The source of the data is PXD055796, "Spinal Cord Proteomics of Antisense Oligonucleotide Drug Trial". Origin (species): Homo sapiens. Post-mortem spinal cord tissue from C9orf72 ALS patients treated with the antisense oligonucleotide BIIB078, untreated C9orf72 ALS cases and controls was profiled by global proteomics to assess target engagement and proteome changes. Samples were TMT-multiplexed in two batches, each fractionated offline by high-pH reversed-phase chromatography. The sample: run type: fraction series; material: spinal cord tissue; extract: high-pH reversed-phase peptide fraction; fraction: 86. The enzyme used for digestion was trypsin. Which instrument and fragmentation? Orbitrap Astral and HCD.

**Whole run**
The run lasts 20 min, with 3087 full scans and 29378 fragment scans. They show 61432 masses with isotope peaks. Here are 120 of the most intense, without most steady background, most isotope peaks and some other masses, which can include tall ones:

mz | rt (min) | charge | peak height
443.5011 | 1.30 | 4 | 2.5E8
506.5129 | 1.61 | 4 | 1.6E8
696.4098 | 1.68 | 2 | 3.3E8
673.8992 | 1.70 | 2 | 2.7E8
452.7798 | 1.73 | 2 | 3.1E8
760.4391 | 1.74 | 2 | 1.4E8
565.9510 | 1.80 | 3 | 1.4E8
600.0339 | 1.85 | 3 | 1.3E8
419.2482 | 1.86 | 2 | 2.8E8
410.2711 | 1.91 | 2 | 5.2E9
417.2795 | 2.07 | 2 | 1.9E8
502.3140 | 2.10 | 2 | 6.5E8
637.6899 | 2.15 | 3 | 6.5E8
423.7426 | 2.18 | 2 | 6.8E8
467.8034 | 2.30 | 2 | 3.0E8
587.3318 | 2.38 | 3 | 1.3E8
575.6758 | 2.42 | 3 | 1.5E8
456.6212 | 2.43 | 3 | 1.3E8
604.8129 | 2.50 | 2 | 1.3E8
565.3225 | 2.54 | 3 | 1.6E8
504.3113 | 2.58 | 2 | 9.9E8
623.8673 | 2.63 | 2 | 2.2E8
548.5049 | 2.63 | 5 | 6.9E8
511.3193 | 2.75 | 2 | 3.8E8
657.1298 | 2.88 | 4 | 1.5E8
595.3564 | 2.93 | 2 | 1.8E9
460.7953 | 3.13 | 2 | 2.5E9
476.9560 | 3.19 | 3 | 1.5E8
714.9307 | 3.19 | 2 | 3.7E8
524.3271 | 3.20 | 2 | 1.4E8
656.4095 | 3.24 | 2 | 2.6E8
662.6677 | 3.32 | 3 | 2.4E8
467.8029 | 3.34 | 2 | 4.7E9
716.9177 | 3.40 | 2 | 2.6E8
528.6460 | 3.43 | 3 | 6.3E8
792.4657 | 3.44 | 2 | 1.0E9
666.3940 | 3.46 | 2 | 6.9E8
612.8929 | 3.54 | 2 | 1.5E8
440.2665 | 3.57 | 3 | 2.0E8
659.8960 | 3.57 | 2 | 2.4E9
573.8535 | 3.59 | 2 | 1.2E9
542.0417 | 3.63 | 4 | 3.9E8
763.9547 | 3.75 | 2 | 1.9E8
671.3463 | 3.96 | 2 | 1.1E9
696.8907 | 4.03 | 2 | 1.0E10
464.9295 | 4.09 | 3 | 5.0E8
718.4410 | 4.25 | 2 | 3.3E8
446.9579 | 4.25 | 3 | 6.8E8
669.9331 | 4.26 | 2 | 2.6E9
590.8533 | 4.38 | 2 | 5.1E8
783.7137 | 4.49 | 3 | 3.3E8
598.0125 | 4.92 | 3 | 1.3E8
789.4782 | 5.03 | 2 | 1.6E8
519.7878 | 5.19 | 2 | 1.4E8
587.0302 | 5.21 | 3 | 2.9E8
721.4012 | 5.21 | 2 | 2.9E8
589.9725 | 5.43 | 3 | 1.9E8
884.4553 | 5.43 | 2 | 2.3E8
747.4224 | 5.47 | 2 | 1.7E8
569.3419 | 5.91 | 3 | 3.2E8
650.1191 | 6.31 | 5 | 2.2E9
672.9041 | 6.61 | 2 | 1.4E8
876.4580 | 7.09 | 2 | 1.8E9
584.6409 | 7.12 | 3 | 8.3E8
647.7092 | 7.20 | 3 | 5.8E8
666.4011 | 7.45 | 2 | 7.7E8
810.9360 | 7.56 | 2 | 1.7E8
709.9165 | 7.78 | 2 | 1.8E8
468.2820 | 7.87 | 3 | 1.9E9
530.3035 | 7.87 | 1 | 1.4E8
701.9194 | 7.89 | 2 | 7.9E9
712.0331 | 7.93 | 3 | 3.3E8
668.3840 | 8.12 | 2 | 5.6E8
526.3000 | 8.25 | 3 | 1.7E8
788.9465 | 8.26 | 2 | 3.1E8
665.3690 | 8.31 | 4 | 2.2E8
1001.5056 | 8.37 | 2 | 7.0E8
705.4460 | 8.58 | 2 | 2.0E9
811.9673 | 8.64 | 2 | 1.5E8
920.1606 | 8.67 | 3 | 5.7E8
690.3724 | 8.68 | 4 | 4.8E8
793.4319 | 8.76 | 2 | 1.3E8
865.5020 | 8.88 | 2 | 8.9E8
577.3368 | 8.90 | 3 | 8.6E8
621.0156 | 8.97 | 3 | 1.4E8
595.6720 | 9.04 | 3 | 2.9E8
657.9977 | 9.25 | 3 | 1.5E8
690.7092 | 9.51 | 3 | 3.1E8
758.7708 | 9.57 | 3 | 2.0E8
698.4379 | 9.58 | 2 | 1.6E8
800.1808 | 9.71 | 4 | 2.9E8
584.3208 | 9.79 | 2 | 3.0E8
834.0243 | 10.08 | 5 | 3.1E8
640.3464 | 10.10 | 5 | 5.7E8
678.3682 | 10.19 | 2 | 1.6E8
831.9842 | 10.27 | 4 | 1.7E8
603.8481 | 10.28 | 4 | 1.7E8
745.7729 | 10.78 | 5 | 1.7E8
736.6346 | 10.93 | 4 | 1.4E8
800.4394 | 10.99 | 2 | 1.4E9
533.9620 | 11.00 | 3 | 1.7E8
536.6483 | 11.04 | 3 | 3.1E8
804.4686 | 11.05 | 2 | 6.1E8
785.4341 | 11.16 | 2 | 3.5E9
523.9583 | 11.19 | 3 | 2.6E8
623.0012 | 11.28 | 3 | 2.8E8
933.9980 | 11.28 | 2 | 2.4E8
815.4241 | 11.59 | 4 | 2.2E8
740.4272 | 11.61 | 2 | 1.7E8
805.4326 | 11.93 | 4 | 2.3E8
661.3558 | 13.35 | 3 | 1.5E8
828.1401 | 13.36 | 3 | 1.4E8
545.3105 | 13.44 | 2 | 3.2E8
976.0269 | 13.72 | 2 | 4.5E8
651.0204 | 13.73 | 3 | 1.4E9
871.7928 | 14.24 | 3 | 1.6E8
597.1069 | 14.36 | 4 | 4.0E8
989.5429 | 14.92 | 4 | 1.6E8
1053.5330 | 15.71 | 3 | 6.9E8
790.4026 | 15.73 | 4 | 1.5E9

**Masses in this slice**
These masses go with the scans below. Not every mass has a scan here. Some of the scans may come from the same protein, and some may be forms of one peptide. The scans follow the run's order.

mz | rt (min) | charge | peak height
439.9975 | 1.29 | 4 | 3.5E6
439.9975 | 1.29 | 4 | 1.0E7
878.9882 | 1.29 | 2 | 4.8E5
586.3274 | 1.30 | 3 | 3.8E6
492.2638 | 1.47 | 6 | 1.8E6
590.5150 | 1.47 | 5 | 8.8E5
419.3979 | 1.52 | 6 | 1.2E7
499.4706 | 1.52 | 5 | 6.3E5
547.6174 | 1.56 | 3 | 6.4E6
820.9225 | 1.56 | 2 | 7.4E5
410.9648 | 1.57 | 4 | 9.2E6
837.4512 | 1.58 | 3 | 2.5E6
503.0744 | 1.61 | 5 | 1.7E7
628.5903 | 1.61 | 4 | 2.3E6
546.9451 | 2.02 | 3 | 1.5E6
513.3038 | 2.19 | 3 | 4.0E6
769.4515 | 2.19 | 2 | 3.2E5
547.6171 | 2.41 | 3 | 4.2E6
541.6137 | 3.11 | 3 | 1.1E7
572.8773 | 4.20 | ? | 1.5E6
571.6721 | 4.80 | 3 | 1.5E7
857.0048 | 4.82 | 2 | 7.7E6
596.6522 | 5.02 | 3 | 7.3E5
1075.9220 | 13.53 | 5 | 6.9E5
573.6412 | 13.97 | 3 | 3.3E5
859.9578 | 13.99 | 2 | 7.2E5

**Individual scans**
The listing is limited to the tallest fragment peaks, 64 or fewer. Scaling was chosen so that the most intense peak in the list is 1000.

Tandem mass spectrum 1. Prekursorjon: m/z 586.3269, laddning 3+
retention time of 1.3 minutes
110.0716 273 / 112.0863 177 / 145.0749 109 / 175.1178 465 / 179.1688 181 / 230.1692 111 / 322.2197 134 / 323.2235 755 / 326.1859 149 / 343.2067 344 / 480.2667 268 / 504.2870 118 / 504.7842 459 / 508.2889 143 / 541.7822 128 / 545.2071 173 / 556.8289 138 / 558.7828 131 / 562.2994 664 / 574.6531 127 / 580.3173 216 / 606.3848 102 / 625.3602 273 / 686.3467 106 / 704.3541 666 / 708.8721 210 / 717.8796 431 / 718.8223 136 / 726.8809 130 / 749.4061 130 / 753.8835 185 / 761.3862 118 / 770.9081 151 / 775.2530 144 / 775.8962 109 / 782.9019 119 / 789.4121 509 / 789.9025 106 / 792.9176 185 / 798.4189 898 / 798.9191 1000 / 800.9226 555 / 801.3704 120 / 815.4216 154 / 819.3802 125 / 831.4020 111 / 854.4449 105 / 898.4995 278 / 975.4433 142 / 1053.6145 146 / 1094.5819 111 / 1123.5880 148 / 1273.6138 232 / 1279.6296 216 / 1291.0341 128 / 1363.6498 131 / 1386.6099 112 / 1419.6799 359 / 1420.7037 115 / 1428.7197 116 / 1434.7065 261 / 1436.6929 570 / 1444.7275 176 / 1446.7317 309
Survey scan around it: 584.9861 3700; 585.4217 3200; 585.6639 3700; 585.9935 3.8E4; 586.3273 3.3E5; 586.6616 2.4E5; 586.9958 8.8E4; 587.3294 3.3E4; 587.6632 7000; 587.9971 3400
Likeliest peptide: [TMTpro]-GSGK[TMTpro]DSHHPAR [98%]
Interpreted peaks:
704.3541 y6
175.1178 y1
343.2067 y3
110.0716 Imm-H
480.2667 y4
580.3173 parent-H2O³⁺
112.0863 Imm-R-NH3
1053.6145 b5
819.3802 y7
801.3704 y7-H2O
686.3467 y6-H2O

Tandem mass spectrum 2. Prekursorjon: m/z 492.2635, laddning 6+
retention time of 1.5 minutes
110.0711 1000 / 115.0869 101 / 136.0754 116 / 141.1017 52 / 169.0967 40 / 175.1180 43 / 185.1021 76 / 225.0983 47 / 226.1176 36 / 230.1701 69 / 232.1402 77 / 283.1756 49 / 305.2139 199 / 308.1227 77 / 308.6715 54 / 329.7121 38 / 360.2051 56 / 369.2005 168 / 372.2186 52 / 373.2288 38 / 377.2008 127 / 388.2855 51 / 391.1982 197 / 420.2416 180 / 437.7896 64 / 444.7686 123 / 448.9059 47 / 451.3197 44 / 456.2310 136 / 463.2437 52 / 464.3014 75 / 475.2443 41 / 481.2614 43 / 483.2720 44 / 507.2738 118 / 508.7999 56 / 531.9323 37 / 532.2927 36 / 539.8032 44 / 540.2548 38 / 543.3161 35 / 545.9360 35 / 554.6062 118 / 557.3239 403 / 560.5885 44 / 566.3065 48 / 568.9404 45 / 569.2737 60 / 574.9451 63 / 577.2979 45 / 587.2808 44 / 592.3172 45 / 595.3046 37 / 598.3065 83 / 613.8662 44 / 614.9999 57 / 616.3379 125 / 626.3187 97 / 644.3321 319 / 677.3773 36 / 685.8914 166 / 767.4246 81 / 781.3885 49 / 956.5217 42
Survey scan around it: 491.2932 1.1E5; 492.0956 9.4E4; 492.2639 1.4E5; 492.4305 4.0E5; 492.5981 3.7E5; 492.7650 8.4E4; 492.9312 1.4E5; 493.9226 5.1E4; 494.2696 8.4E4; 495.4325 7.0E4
Likeliest peptide: [TMTpro]-DSHHPARTAHYGSLPQK[TMTpro]SHGR with an M+1 precursor [90%]
Interpreted peaks:
110.0711 Imm-H
557.3239 y7²⁺
644.3321 b3
305.2139 tag ion
391.1982 b4²⁺
420.2416 b1
369.2005 y3
685.8914 y10²⁺
456.2310 y4
616.3379 a3
444.7686 y5²⁺
507.2738 b2
136.0754 Imm-Y
626.3187 b3-H2O
767.4246 y11²⁺
232.1402 y2
308.1227 internal YGS
185.1021 y3²⁺
614.9999 y14³⁺
508.7999 y6²⁺
141.1017 internal PA-CO
781.3885 b4
225.0983 internal SH
613.8662 y8²⁺
175.1180 y1
475.2443 b6²⁺
169.0967 internal PA
595.3046 b8-NH3²⁺
677.3773 y10-NH3²⁺
226.1176 internal PQ

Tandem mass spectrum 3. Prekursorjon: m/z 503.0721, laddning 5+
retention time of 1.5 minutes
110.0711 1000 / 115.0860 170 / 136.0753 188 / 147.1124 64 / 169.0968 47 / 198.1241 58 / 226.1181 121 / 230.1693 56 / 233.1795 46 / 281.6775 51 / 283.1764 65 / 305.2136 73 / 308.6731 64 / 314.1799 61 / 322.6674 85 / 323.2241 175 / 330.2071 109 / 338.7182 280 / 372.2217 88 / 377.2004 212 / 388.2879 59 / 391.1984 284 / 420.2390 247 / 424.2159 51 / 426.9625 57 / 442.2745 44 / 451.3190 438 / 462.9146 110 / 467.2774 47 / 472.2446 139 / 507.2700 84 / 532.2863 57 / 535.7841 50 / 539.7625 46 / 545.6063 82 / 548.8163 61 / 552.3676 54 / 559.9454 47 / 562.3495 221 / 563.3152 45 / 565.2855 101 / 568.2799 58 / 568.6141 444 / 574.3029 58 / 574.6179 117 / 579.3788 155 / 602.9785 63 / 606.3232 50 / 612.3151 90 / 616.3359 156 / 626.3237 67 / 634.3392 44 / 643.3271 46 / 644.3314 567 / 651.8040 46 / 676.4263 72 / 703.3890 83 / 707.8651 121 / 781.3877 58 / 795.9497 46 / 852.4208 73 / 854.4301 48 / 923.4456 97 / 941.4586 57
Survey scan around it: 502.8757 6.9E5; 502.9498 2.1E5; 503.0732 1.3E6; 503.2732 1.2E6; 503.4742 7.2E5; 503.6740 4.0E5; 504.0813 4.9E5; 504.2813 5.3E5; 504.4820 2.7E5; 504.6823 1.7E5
Likeliest peptide: [TMTpro]-DSHHPAR[Deamidated]TAHYGSLPQK[TMTpro] [45%] or [TMTpro]-DSHHPARTAHYGSLPQK[TMTpro] with an M+1 precursor [25%]
Interpreted peaks for the leading candidate:
110.0711 Imm-H
644.3314 b3
451.3190 y1
391.1984 b4²⁺
338.7182 y3²⁺
420.2390 b1
562.3495 y2-NH3
136.0753 Imm-Y
616.3359 a3
579.3788 y2
226.1181 internal PQ
330.2071 y3-NH3²⁺
322.6674 b3²⁺
507.2700 b2
703.3890 y10²⁺
305.2136 tag ion
676.4263 y3
626.3237 b3-H2O
548.8163 y7²⁺
198.1241 internal PQ-CO
781.3877 b4
281.6775 y2-NH3²⁺
169.0968 internal PA

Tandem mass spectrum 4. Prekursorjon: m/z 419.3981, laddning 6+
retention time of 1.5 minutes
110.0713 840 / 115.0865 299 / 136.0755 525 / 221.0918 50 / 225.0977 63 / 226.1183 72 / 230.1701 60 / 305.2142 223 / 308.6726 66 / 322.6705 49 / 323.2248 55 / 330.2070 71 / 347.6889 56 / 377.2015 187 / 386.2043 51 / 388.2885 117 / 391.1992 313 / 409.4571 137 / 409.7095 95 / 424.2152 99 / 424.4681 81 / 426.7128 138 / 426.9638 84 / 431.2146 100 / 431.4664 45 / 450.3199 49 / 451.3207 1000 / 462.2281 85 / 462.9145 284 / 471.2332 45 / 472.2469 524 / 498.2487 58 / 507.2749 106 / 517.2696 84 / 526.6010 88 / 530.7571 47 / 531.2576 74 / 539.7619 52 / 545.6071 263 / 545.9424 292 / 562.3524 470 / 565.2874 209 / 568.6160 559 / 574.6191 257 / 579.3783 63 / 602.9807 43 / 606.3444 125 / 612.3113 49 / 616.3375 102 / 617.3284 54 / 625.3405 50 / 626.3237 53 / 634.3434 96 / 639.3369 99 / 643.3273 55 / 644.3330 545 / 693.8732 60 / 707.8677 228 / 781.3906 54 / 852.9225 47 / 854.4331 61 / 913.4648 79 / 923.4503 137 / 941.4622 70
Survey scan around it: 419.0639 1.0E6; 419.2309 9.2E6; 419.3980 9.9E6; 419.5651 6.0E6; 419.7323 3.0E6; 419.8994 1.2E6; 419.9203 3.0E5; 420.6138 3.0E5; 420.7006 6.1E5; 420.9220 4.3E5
Likeliest peptide: [TMTpro]-DSHHPARTAHYGSLPQK[TMTpro] with an M+1 precursor [99%]
Interpreted peaks:
451.3207 y1
110.0713 Imm-H
644.3330 b3
136.0755 Imm-Y
472.2469 b10³⁺
562.3524 y2-NH3
391.1992 b4²⁺
545.9424 b12³⁺ isotope
545.6071 b12³⁺
574.6191 b13³⁺
707.8677 b10²⁺
305.2142 tag ion
507.2749 b2
616.3375 a3
639.3369 b9²⁺
634.3434 internal PARTAH
526.6010 b11³⁺
226.1183 internal PQ
330.2070 y3-NH3²⁺
579.3783 y2
225.0977 internal SH
781.3906 b4
626.3237 b3-H2O
221.0918 internal YG
612.3113 b14³⁺
322.6705 b3²⁺

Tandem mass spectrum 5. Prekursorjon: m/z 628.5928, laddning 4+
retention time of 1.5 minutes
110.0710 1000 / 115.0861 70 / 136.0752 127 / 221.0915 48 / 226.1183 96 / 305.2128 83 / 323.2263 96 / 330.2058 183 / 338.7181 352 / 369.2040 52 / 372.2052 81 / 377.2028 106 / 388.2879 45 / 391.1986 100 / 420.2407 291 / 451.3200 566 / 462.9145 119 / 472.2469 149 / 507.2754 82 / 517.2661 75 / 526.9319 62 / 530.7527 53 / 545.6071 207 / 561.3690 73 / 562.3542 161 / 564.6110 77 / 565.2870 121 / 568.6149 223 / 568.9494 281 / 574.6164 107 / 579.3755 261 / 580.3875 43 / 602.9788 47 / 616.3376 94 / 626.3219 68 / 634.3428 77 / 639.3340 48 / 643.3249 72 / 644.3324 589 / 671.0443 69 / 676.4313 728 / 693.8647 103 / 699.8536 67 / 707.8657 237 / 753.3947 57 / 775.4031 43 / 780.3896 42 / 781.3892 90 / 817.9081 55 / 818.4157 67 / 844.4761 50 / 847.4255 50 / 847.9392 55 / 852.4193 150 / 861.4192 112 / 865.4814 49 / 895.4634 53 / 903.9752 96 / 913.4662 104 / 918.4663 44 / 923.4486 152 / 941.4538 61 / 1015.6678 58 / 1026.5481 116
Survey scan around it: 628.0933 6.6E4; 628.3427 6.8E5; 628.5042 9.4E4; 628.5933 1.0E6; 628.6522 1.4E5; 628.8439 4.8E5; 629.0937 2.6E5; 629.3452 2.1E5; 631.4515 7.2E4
Likeliest peptide: [TMTpro]-DSHHPARTAHYGSLPQK[TMTpro] with an M+1 precursor [99%]
Interpreted peaks:
110.0710 Imm-H
676.4313 y3
644.3324 b3
451.3200 y1
338.7181 y3²⁺
420.2407 b1
579.3755 y2
707.8657 b10²⁺
545.6071 b12³⁺
330.2058 y3-NH3²⁺
562.3542 y2-NH3
852.4193 b13-H2O²⁺
472.2469 b10³⁺
136.0752 Imm-Y
861.4192 b13²⁺
574.6164 b13³⁺
391.1986 b4²⁺
226.1183 internal PQ
616.3376 a3
781.3892 b4
305.2128 tag ion
507.2754 b2
634.3428 internal PARTAH
561.3690 y2-H2O
626.3219 b3-H2O
818.4157 b12²⁺ isotope
753.3947 a4
817.9081 b12²⁺
865.4814 y13²⁺
639.3340 b9²⁺
221.0915 internal YG
780.3896 b11-H2O²⁺

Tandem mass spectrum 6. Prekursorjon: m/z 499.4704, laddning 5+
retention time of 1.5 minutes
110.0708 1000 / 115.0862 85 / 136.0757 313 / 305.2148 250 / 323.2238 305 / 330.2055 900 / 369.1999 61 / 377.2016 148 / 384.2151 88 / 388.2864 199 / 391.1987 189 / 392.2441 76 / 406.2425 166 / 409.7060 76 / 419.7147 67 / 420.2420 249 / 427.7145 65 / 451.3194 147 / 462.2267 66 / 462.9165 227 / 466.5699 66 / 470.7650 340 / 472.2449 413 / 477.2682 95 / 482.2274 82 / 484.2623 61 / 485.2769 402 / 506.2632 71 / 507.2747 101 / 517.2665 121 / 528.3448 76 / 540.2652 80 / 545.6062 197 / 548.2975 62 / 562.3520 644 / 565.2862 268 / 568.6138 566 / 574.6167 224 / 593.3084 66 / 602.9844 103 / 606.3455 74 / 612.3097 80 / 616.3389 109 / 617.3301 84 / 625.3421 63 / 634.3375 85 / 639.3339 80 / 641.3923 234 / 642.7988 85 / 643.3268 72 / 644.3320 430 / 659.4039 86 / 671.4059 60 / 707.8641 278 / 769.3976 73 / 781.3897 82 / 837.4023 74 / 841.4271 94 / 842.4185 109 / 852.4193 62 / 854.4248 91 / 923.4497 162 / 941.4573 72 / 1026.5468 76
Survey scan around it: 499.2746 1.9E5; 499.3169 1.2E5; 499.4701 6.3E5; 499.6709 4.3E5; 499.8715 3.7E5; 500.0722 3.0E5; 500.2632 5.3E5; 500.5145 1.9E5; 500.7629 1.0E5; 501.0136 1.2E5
Likeliest peptide: [TMTpro]-DSHHPARTAHYGSLPQ[Ammonia-loss]K[TMTpro] [75%]
Interpreted peaks:
110.0708 Imm-H
330.2055 y3²⁺
562.3520 y2
644.3320 b3
472.2449 b10³⁺
136.0757 Imm-Y
707.8641 b10²⁺
305.2148 tag ion
420.2420 b1
641.3923 y3-H2O
574.6167 b13³⁺
545.6062 b12³⁺
391.1987 b4²⁺
451.3194 y1
616.3389 a3
507.2747 b2
659.4039 y3
634.3375 internal PARTAH
617.3301 y14³⁺
781.3897 b4
612.3097 b14³⁺
639.3339 b9²⁺
392.2441 a1
852.4193 b13-H2O²⁺
369.1999 b7³⁺

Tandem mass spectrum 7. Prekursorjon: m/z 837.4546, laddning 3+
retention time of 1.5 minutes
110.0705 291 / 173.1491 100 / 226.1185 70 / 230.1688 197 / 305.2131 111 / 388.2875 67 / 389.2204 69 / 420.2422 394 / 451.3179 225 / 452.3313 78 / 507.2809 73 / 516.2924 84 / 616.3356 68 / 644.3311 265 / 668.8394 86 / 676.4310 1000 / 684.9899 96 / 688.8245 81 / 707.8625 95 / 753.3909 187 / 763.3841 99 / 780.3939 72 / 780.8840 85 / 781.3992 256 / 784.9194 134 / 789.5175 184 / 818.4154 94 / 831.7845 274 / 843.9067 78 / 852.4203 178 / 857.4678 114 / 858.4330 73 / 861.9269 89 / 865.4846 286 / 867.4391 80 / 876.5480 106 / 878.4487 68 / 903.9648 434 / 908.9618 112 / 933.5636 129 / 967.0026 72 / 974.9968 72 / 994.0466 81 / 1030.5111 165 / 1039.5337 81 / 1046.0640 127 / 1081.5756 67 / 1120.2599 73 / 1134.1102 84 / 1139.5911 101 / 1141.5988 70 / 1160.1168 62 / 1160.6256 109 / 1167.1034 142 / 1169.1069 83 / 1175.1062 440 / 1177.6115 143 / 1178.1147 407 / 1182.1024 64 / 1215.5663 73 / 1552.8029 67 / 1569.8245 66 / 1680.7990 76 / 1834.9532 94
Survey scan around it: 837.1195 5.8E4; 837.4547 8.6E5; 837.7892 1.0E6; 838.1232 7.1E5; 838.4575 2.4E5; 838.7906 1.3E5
Likeliest peptide: [TMTpro]-DSHHPARTAHYGSLPQK[TMTpro] [99%]
Interpreted peaks:
676.4310 y3
420.2422 b1
110.0705 Imm-H
865.4846 y13²⁺
831.7845 parent-NH3³⁺
644.3311 b3
781.3992 b4
451.3179 y1
789.5175 y4
852.4203 b13-H2O²⁺
1030.5111 b16²⁺
933.5636 y6
1046.0640 y16²⁺
908.9618 b14-H2O²⁺
305.2131 tag ion
876.5480 y5
763.3841 b4-H2O
707.8625 b10²⁺
1834.9532 b14
780.8840 b11-NH3²⁺
994.0466 y15-NH3²⁺
507.2809 b2
780.3939 b11-H2O²⁺
226.1185 internal PQ
878.4487 b5
616.3356 a3

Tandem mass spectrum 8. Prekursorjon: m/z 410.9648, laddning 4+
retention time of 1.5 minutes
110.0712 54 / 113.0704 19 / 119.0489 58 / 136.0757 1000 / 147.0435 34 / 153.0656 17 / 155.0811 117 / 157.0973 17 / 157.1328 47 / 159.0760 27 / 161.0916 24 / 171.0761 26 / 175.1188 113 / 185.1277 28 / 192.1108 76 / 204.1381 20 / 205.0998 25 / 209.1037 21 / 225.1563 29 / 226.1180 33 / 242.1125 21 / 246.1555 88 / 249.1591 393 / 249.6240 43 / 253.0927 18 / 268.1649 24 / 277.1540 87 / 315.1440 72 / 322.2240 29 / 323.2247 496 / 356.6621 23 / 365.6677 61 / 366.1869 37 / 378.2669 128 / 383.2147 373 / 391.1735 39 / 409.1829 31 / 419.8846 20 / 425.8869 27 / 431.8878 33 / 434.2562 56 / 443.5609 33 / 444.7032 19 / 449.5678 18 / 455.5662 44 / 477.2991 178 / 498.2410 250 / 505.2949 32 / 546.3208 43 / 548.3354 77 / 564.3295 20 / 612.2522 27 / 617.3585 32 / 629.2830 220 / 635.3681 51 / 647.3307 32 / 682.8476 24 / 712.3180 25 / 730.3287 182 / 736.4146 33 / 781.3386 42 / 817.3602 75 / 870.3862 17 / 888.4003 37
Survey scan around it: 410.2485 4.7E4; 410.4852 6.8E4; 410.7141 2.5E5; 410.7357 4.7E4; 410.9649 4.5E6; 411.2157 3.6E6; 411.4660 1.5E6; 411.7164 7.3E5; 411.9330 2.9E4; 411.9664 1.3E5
Likeliest peptide: [TMTpro]-YLATASTMDHAR [99%]
Interpreted peaks:
136.0757 Imm-Y
383.2147 y3
498.2410 y4
629.2830 y5
730.3287 y6
175.1188 y1
246.1555 y2
192.1108 y3²⁺
817.3602 y7
315.1440 y5²⁺
365.6677 y6²⁺
110.0712 Imm-H
157.1328 internal LA-CO
249.6240 y4²⁺
366.1869 y3-NH3
888.4003 y8
409.1829 y7²⁺
185.1277 internal LA
159.0760 internal AS
612.2522 y5-NH3
712.3180 y6-H2O
356.6621 y6-H2O²⁺
209.1037 internal HA
444.7032 y8²⁺
253.0927 internal DH
870.3862 y8-H2O

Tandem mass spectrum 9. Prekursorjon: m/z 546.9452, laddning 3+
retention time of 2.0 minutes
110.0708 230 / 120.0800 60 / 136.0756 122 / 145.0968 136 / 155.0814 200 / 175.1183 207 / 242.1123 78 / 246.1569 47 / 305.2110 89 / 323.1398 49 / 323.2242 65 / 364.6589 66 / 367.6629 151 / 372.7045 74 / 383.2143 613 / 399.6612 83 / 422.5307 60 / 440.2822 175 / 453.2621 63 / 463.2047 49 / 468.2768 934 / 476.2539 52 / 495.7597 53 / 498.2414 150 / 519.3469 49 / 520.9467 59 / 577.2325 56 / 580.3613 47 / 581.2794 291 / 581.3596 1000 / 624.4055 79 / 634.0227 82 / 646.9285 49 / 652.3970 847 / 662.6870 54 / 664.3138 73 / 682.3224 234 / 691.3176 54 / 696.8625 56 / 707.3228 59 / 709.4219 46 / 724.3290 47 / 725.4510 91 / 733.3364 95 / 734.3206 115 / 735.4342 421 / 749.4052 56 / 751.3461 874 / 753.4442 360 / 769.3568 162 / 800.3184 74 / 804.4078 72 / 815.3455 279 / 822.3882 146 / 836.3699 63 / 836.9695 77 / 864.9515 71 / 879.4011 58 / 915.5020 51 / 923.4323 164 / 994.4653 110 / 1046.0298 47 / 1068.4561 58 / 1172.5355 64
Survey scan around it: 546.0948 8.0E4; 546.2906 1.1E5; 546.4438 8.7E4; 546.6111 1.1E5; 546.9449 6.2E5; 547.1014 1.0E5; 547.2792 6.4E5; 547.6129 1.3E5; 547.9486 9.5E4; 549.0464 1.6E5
Compared with scan 8, this peptide measures about 2.02 Da lighter. Shared peaks include scan 8's y1, y2, y3 and y4. Moved by the same mass, divided by the ion's charge: that scan's y6²⁺ to 364.6589, y7 to 815.3455.
Likeliest peptide: [TMTpro]-YLATAST[Dehydrated]M[Oxidation]DHAR [75%] or [TMTpro]-YLATAS[Dehydrated]TM[Oxidation]DHAR [10%]
Interpreted peaks for the leading candidate:
581.3596 b2
468.2768 b1
751.3461 y7-CH4SO
652.3970 b3
383.2143 y3
735.4342 b4-H2O
753.4442 b4
581.2794 y5-CH4SO
815.3455 y7
110.0708 Imm-H
175.1183 y1
440.2822 a1
923.4323 y9-CH4SO
498.2414 y4
822.3882 y8-CH4SO
136.0756 Imm-Y
994.4653 y10-CH4SO
725.4510 a4
305.2110 tag ion
399.6612 y7-NH3²⁺
624.4055 a3
242.1123 internal AST[Dehydrated]
664.3138 y6-CH4SO
364.6589 y6²⁺
323.1398 y5²⁺
246.1569 y2

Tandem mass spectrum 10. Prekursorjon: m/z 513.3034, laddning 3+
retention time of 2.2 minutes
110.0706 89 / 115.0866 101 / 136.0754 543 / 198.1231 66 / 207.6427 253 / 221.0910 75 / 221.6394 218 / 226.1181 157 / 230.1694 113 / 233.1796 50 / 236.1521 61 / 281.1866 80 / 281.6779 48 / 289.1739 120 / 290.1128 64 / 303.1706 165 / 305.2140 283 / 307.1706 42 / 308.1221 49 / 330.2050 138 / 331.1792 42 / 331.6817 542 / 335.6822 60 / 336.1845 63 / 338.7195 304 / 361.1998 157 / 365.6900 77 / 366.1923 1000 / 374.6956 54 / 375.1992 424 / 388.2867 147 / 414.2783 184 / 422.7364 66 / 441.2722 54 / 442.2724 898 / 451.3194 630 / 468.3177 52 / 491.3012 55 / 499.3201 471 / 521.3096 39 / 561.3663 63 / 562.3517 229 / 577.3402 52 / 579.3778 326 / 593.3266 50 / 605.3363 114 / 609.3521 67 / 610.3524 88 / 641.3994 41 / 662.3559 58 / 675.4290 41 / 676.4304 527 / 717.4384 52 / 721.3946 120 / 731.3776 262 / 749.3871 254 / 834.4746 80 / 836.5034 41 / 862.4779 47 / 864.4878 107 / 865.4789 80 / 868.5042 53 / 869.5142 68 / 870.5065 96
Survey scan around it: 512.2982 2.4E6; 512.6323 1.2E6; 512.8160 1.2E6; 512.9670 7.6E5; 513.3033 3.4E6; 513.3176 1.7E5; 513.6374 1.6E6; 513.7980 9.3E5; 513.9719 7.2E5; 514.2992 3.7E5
Relative to scan 7, this peptide measures about 972.45 Da lighter. Shared peaks include scan 7's y1 and y3. Moved by the same mass, divided by the ion's charge: that scan's b10²⁺ to 221.6394 (b1²⁺ here).
Likeliest peptide: [TMTpro]-HYGSLPQK[TMTpro] [99%]
Interpreted peaks:
366.1923 b4-H2O²⁺
442.2724 b1
451.3194 y1
136.0754 Imm-Y
331.6817 b3²⁺
676.4304 y3
375.1992 b4²⁺
579.3778 y2
338.7195 y3²⁺
305.2140 tag ion
731.3776 b4-H2O
749.3871 b4
562.3517 y2-NH3
221.6394 b1²⁺
414.2783 a1
303.1706 b2²⁺
226.1181 internal PQ
330.2050 y3-NH3²⁺
721.3946 a4
605.3363 b2
110.0706 Imm-H
834.4746 a5
221.0910 internal YG
422.7364 b5-H2O²⁺
198.1231 internal PQ-CO
290.1128 internal YGS-H2O
561.3663 y2-H2O
662.3559 b3
577.3402 a2
308.1221 internal YGS
281.6779 y2-NH3²⁺
862.4779 b5

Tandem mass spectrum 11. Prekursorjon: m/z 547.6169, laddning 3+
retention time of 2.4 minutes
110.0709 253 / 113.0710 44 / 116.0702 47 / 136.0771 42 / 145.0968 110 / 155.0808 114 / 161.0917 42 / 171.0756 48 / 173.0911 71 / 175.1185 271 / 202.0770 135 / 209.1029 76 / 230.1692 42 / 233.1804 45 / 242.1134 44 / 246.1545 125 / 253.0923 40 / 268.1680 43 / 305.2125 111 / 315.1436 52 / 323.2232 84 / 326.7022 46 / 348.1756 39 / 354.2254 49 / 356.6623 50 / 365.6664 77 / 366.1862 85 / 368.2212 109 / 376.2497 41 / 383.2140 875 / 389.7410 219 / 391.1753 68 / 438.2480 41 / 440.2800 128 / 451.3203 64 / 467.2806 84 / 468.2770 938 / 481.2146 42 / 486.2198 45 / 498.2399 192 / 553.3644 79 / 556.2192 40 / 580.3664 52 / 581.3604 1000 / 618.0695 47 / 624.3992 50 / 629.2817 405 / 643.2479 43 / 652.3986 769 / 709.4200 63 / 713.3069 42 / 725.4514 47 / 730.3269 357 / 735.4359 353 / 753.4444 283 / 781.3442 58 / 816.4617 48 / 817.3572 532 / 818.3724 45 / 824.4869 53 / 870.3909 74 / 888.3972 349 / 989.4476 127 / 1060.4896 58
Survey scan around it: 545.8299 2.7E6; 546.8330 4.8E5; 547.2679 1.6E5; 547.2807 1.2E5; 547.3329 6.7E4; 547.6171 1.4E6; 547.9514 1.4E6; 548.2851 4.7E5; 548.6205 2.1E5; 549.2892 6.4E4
The same neutral mass as scan 8, at another charge. Shared peaks include that scan's y3, y4, y5, y5²⁺, y6, y6²⁺, y7 and y8.
Likeliest peptide: [TMTpro]-YLATASTMDHAR [99%]
Interpreted peaks:
581.3604 b2
468.2770 b1
383.2140 y3
652.3986 b3
817.3572 y7
629.2817 y5
730.3269 y6
735.4359 b4-H2O
888.3972 y8
753.4444 b4
175.1185 y1
110.0709 Imm-H
498.2399 y4
440.2800 a1
989.4476 y9
246.1545 y2
155.0808 internal AT-H2O
305.2125 tag ion
145.0968 internal AT-CO
366.1862 y3-NH3
553.3644 a2
365.6664 y6²⁺
209.1029 internal HA
870.3909 y8-H2O
173.0911 internal AT
1060.4896 y10
824.4869 b5
315.1436 y5²⁺
624.3992 a3
356.6623 y6-H2O²⁺
725.4514 a4
486.2198 y9-H2O²⁺
136.0771 Imm-Y
713.3069 y6-NH3
481.2146 y4-NH3
253.0923 internal DH

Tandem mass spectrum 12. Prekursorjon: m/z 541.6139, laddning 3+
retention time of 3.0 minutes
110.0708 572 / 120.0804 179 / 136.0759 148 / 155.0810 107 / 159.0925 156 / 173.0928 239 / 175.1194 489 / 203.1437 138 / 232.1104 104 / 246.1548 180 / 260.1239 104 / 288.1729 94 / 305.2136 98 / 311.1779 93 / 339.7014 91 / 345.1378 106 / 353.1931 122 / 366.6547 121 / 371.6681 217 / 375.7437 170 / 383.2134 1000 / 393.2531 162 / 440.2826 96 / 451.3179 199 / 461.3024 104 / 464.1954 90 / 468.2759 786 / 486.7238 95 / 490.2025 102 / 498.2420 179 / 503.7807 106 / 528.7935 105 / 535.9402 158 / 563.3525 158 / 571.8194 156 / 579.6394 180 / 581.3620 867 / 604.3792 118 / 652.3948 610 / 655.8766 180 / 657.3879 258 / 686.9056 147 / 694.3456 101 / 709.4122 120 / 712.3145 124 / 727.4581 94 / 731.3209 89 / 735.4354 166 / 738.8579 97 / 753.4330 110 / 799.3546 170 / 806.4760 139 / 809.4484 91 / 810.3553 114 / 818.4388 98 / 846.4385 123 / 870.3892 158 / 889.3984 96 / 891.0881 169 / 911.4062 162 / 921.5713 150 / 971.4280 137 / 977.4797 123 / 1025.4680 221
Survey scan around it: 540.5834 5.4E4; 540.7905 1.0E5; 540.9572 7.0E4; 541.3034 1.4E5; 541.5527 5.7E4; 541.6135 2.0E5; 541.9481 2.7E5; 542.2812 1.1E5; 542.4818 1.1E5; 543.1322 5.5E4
Compared with scan 11, the neutral mass is about 18.01 Da lighter. Recurring here: that scan's b1, b2, b3, b4, y1, y2, y3 and y4. Moved by the same mass: scan 11's y6 to 712.3145, y7 to 799.3546, y8 to 870.3892, y9 to 971.4280.
Likeliest peptide: [TMTpro]-YLATAST[Dehydrated]MDHAR [80%]
Interpreted peaks:
383.2134 y3
581.3620 b2
468.2759 b1
652.3948 b3
110.0708 Imm-H
175.1194 y1
173.0928 internal AT
246.1548 y2
498.2420 y4
799.3546 y7
735.4354 b4-H2O
563.3525 b2-H2O
870.3892 y8
535.9402 parent-NH3³⁺
136.0759 Imm-Y
806.4760 b5-H2O
971.4280 y9
712.3145 y6
753.4330 b4
155.0810 internal AT-H2O
260.1239 internal TAS
305.2136 tag ion
440.2826 a1

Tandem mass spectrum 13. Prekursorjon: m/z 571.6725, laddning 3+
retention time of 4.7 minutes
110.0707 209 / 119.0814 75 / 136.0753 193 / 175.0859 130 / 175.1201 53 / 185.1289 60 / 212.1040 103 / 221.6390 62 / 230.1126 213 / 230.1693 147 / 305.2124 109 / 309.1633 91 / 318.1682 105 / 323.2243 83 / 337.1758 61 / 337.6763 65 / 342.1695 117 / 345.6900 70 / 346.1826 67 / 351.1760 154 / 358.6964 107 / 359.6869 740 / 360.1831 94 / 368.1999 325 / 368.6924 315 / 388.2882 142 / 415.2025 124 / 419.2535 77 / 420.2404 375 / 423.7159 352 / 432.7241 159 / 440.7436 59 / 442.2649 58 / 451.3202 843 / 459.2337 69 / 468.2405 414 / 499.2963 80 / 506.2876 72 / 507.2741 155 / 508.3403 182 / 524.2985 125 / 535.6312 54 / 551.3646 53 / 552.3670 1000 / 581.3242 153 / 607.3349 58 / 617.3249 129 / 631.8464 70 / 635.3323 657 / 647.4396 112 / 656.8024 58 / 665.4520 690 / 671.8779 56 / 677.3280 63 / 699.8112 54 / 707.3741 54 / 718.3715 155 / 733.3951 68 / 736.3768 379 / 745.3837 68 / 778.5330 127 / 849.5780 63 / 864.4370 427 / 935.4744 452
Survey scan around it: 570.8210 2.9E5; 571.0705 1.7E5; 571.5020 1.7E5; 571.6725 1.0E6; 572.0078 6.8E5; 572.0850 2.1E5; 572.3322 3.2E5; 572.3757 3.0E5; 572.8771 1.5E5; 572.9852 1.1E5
Likeliest peptide: [TMTpro]-DSQTQAILTK[TMTpro] [99%]
Interpreted peaks:
552.3670 y2
451.3202 y1
665.4520 y3
635.3323 b3
935.4744 b6
864.4370 b5
736.3768 b4
420.2404 b1
230.1126 internal QT
718.3715 b4-H2O
507.2741 b2
617.3249 b3-H2O
778.5330 y4
647.4396 y3-H2O
305.2124 tag ion
212.1040 internal QT-H2O
849.5780 y5
185.1289 internal AI
607.3349 a3

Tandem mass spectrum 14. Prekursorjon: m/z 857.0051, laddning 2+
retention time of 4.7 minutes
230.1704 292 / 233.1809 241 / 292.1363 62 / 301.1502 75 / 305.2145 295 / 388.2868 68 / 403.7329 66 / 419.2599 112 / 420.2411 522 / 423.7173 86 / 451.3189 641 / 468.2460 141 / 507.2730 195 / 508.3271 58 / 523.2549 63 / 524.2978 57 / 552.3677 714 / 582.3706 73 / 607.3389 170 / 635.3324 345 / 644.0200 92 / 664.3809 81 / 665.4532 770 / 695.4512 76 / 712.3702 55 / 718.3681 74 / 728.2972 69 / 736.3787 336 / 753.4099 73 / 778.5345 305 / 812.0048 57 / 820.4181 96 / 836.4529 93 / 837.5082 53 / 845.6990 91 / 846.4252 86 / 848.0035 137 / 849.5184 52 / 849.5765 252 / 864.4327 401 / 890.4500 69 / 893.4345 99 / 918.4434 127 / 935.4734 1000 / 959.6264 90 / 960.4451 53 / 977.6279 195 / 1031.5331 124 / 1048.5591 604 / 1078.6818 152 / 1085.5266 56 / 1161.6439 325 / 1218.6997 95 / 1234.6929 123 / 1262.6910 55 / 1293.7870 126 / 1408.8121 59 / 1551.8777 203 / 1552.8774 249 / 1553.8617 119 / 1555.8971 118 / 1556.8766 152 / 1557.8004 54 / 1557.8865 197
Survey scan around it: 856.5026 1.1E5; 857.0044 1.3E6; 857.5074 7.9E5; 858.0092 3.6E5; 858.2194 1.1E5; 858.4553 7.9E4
The same neutral mass as scan 13, in a different charge state and at about the same time. Shared peaks include that scan's b4, b5, b6, y1, y2, y3, y4 and y5.
Likeliest peptide: [TMTpro]-DSQTQAILTK[TMTpro] [99%]
Interpreted peaks:
935.4734 b6
665.4532 y3
552.3677 y2
451.3189 y1
1048.5591 b7
420.2411 b1
864.4327 b5
635.3324 b3
736.3787 b4
1161.6439 b8
778.5345 y4
305.2145 tag ion
849.5765 y5
507.2730 b2
977.6279 y6
607.3389 a3
1078.6818 y7
848.0035 parent-H2O²⁺
918.4434 b6-NH3
1031.5331 b7-NH3
1234.6929 a9
959.6264 y6-H2O
846.4252 b5-H2O
301.1502 internal TQA
718.3681 b4-H2O
1262.6910 b9

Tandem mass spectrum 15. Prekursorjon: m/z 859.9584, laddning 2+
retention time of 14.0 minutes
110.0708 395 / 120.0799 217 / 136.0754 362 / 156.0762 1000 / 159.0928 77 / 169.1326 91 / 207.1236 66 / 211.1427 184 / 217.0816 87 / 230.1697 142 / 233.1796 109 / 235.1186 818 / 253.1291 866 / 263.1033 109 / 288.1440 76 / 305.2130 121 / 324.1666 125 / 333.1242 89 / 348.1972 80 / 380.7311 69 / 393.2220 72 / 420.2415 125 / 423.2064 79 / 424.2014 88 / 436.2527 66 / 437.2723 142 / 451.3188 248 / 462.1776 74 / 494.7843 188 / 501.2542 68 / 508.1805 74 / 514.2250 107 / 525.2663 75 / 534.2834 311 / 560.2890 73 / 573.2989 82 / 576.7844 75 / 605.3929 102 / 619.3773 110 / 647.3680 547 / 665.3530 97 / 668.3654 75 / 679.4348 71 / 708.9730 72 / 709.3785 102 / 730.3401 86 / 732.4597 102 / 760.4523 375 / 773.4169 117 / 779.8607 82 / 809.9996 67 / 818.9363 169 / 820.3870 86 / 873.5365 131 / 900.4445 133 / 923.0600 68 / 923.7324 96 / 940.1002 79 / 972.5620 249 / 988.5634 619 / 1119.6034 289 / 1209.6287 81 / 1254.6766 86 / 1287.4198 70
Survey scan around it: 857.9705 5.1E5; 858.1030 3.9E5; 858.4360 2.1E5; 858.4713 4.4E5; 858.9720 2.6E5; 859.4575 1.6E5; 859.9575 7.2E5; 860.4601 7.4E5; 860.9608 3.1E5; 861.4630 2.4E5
Likeliest peptide: [TMTpro]-DNLLLDMYLAPH [99%]
Interpreted peaks:
156.0762 y1
253.1291 y2
235.1186 y2-H2O
988.5634 b6
647.3680 b3
110.0708 Imm-H
760.4523 b4
136.0754 Imm-Y
534.2834 b2
1119.6034 b7
873.5365 b5
324.1666 y3
420.2415 b1
305.2130 tag ion
619.3773 a3
732.4597 a4

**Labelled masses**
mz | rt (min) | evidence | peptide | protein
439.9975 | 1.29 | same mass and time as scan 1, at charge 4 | [TMTpro]-GSGK[TMTpro]DSHHPAR | MBP
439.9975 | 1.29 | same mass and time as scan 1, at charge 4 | [TMTpro]-GSGK[TMTpro]DSHHPAR | MBP
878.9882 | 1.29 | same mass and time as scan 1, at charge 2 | [TMTpro]-GSGK[TMTpro]DSHHPAR | MBP
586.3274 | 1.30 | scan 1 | [TMTpro]-GSGK[TMTpro]DSHHPAR | MBP
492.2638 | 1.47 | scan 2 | [TMTpro]-DSHHPARTAHYGSLPQK[TMTpro]SHGR with an M+1 precursor | MBP
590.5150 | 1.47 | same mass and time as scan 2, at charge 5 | [TMTpro]-DSHHPARTAHYGSLPQK[TMTpro]SHGR with an M+1 precursor | MBP
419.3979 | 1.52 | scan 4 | [TMTpro]-DSHHPARTAHYGSLPQK[TMTpro] with an M+1 precursor | MBP
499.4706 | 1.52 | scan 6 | [TMTpro]-DSHHPARTAHYGSLPQ[Ammonia-loss]K[TMTpro] (uncertain) | MBP, if the peptide is right
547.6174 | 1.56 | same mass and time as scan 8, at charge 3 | [TMTpro]-YLATASTMDHAR | MBP
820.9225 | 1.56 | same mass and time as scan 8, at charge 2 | [TMTpro]-YLATASTMDHAR | MBP
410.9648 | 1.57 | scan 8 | [TMTpro]-YLATASTMDHAR | MBP
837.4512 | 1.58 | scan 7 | [TMTpro]-DSHHPARTAHYGSLPQK[TMTpro] | MBP
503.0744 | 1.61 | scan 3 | [TMTpro]-DSHHPAR[Deamidated]TAHYGSLPQK[TMTpro] (only a guess) | MBP, if the peptide is right
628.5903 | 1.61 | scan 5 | [TMTpro]-DSHHPARTAHYGSLPQK[TMTpro] with an M+1 precursor | MBP
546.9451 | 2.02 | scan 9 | [TMTpro]-YLATAST[Dehydrated]M[Oxidation]DHAR (site uncertain) | MBP
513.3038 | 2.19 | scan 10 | [TMTpro]-HYGSLPQK[TMTpro] | MBP
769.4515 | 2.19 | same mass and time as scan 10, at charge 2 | [TMTpro]-HYGSLPQK[TMTpro] | MBP
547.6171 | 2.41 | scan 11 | [TMTpro]-YLATASTMDHAR | MBP
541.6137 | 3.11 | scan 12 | [TMTpro]-YLATAST[Dehydrated]MDHAR (uncertain) | MBP, if the peptide is right
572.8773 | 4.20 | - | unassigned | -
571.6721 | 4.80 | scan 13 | [TMTpro]-DSQTQAILTK[TMTpro] | GPS1
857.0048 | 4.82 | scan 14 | [TMTpro]-DSQTQAILTK[TMTpro] | GPS1
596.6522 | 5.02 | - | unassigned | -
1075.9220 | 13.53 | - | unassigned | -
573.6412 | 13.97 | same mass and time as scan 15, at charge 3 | [TMTpro]-DNLLLDMYLAPH | GPS1
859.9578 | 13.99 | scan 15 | [TMTpro]-DNLLLDMYLAPH | GPS1

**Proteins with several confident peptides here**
- Scans 1, 2, 4, 5, 7, 8, 9, 10 and 11: 5 peptides of Myelin basic protein (MBP, P02686). These scans cover residues 148-159 and 189-213 of its 304 residues. Scans 3, 6 and 12 may belong here too.
- Scans 13, 14 and 15: 2 peptides of COP9 signalosome complex subunit 1 (GPS1, Q13098). These scans cover residues 239-248 and 350-361 of its 491 residues.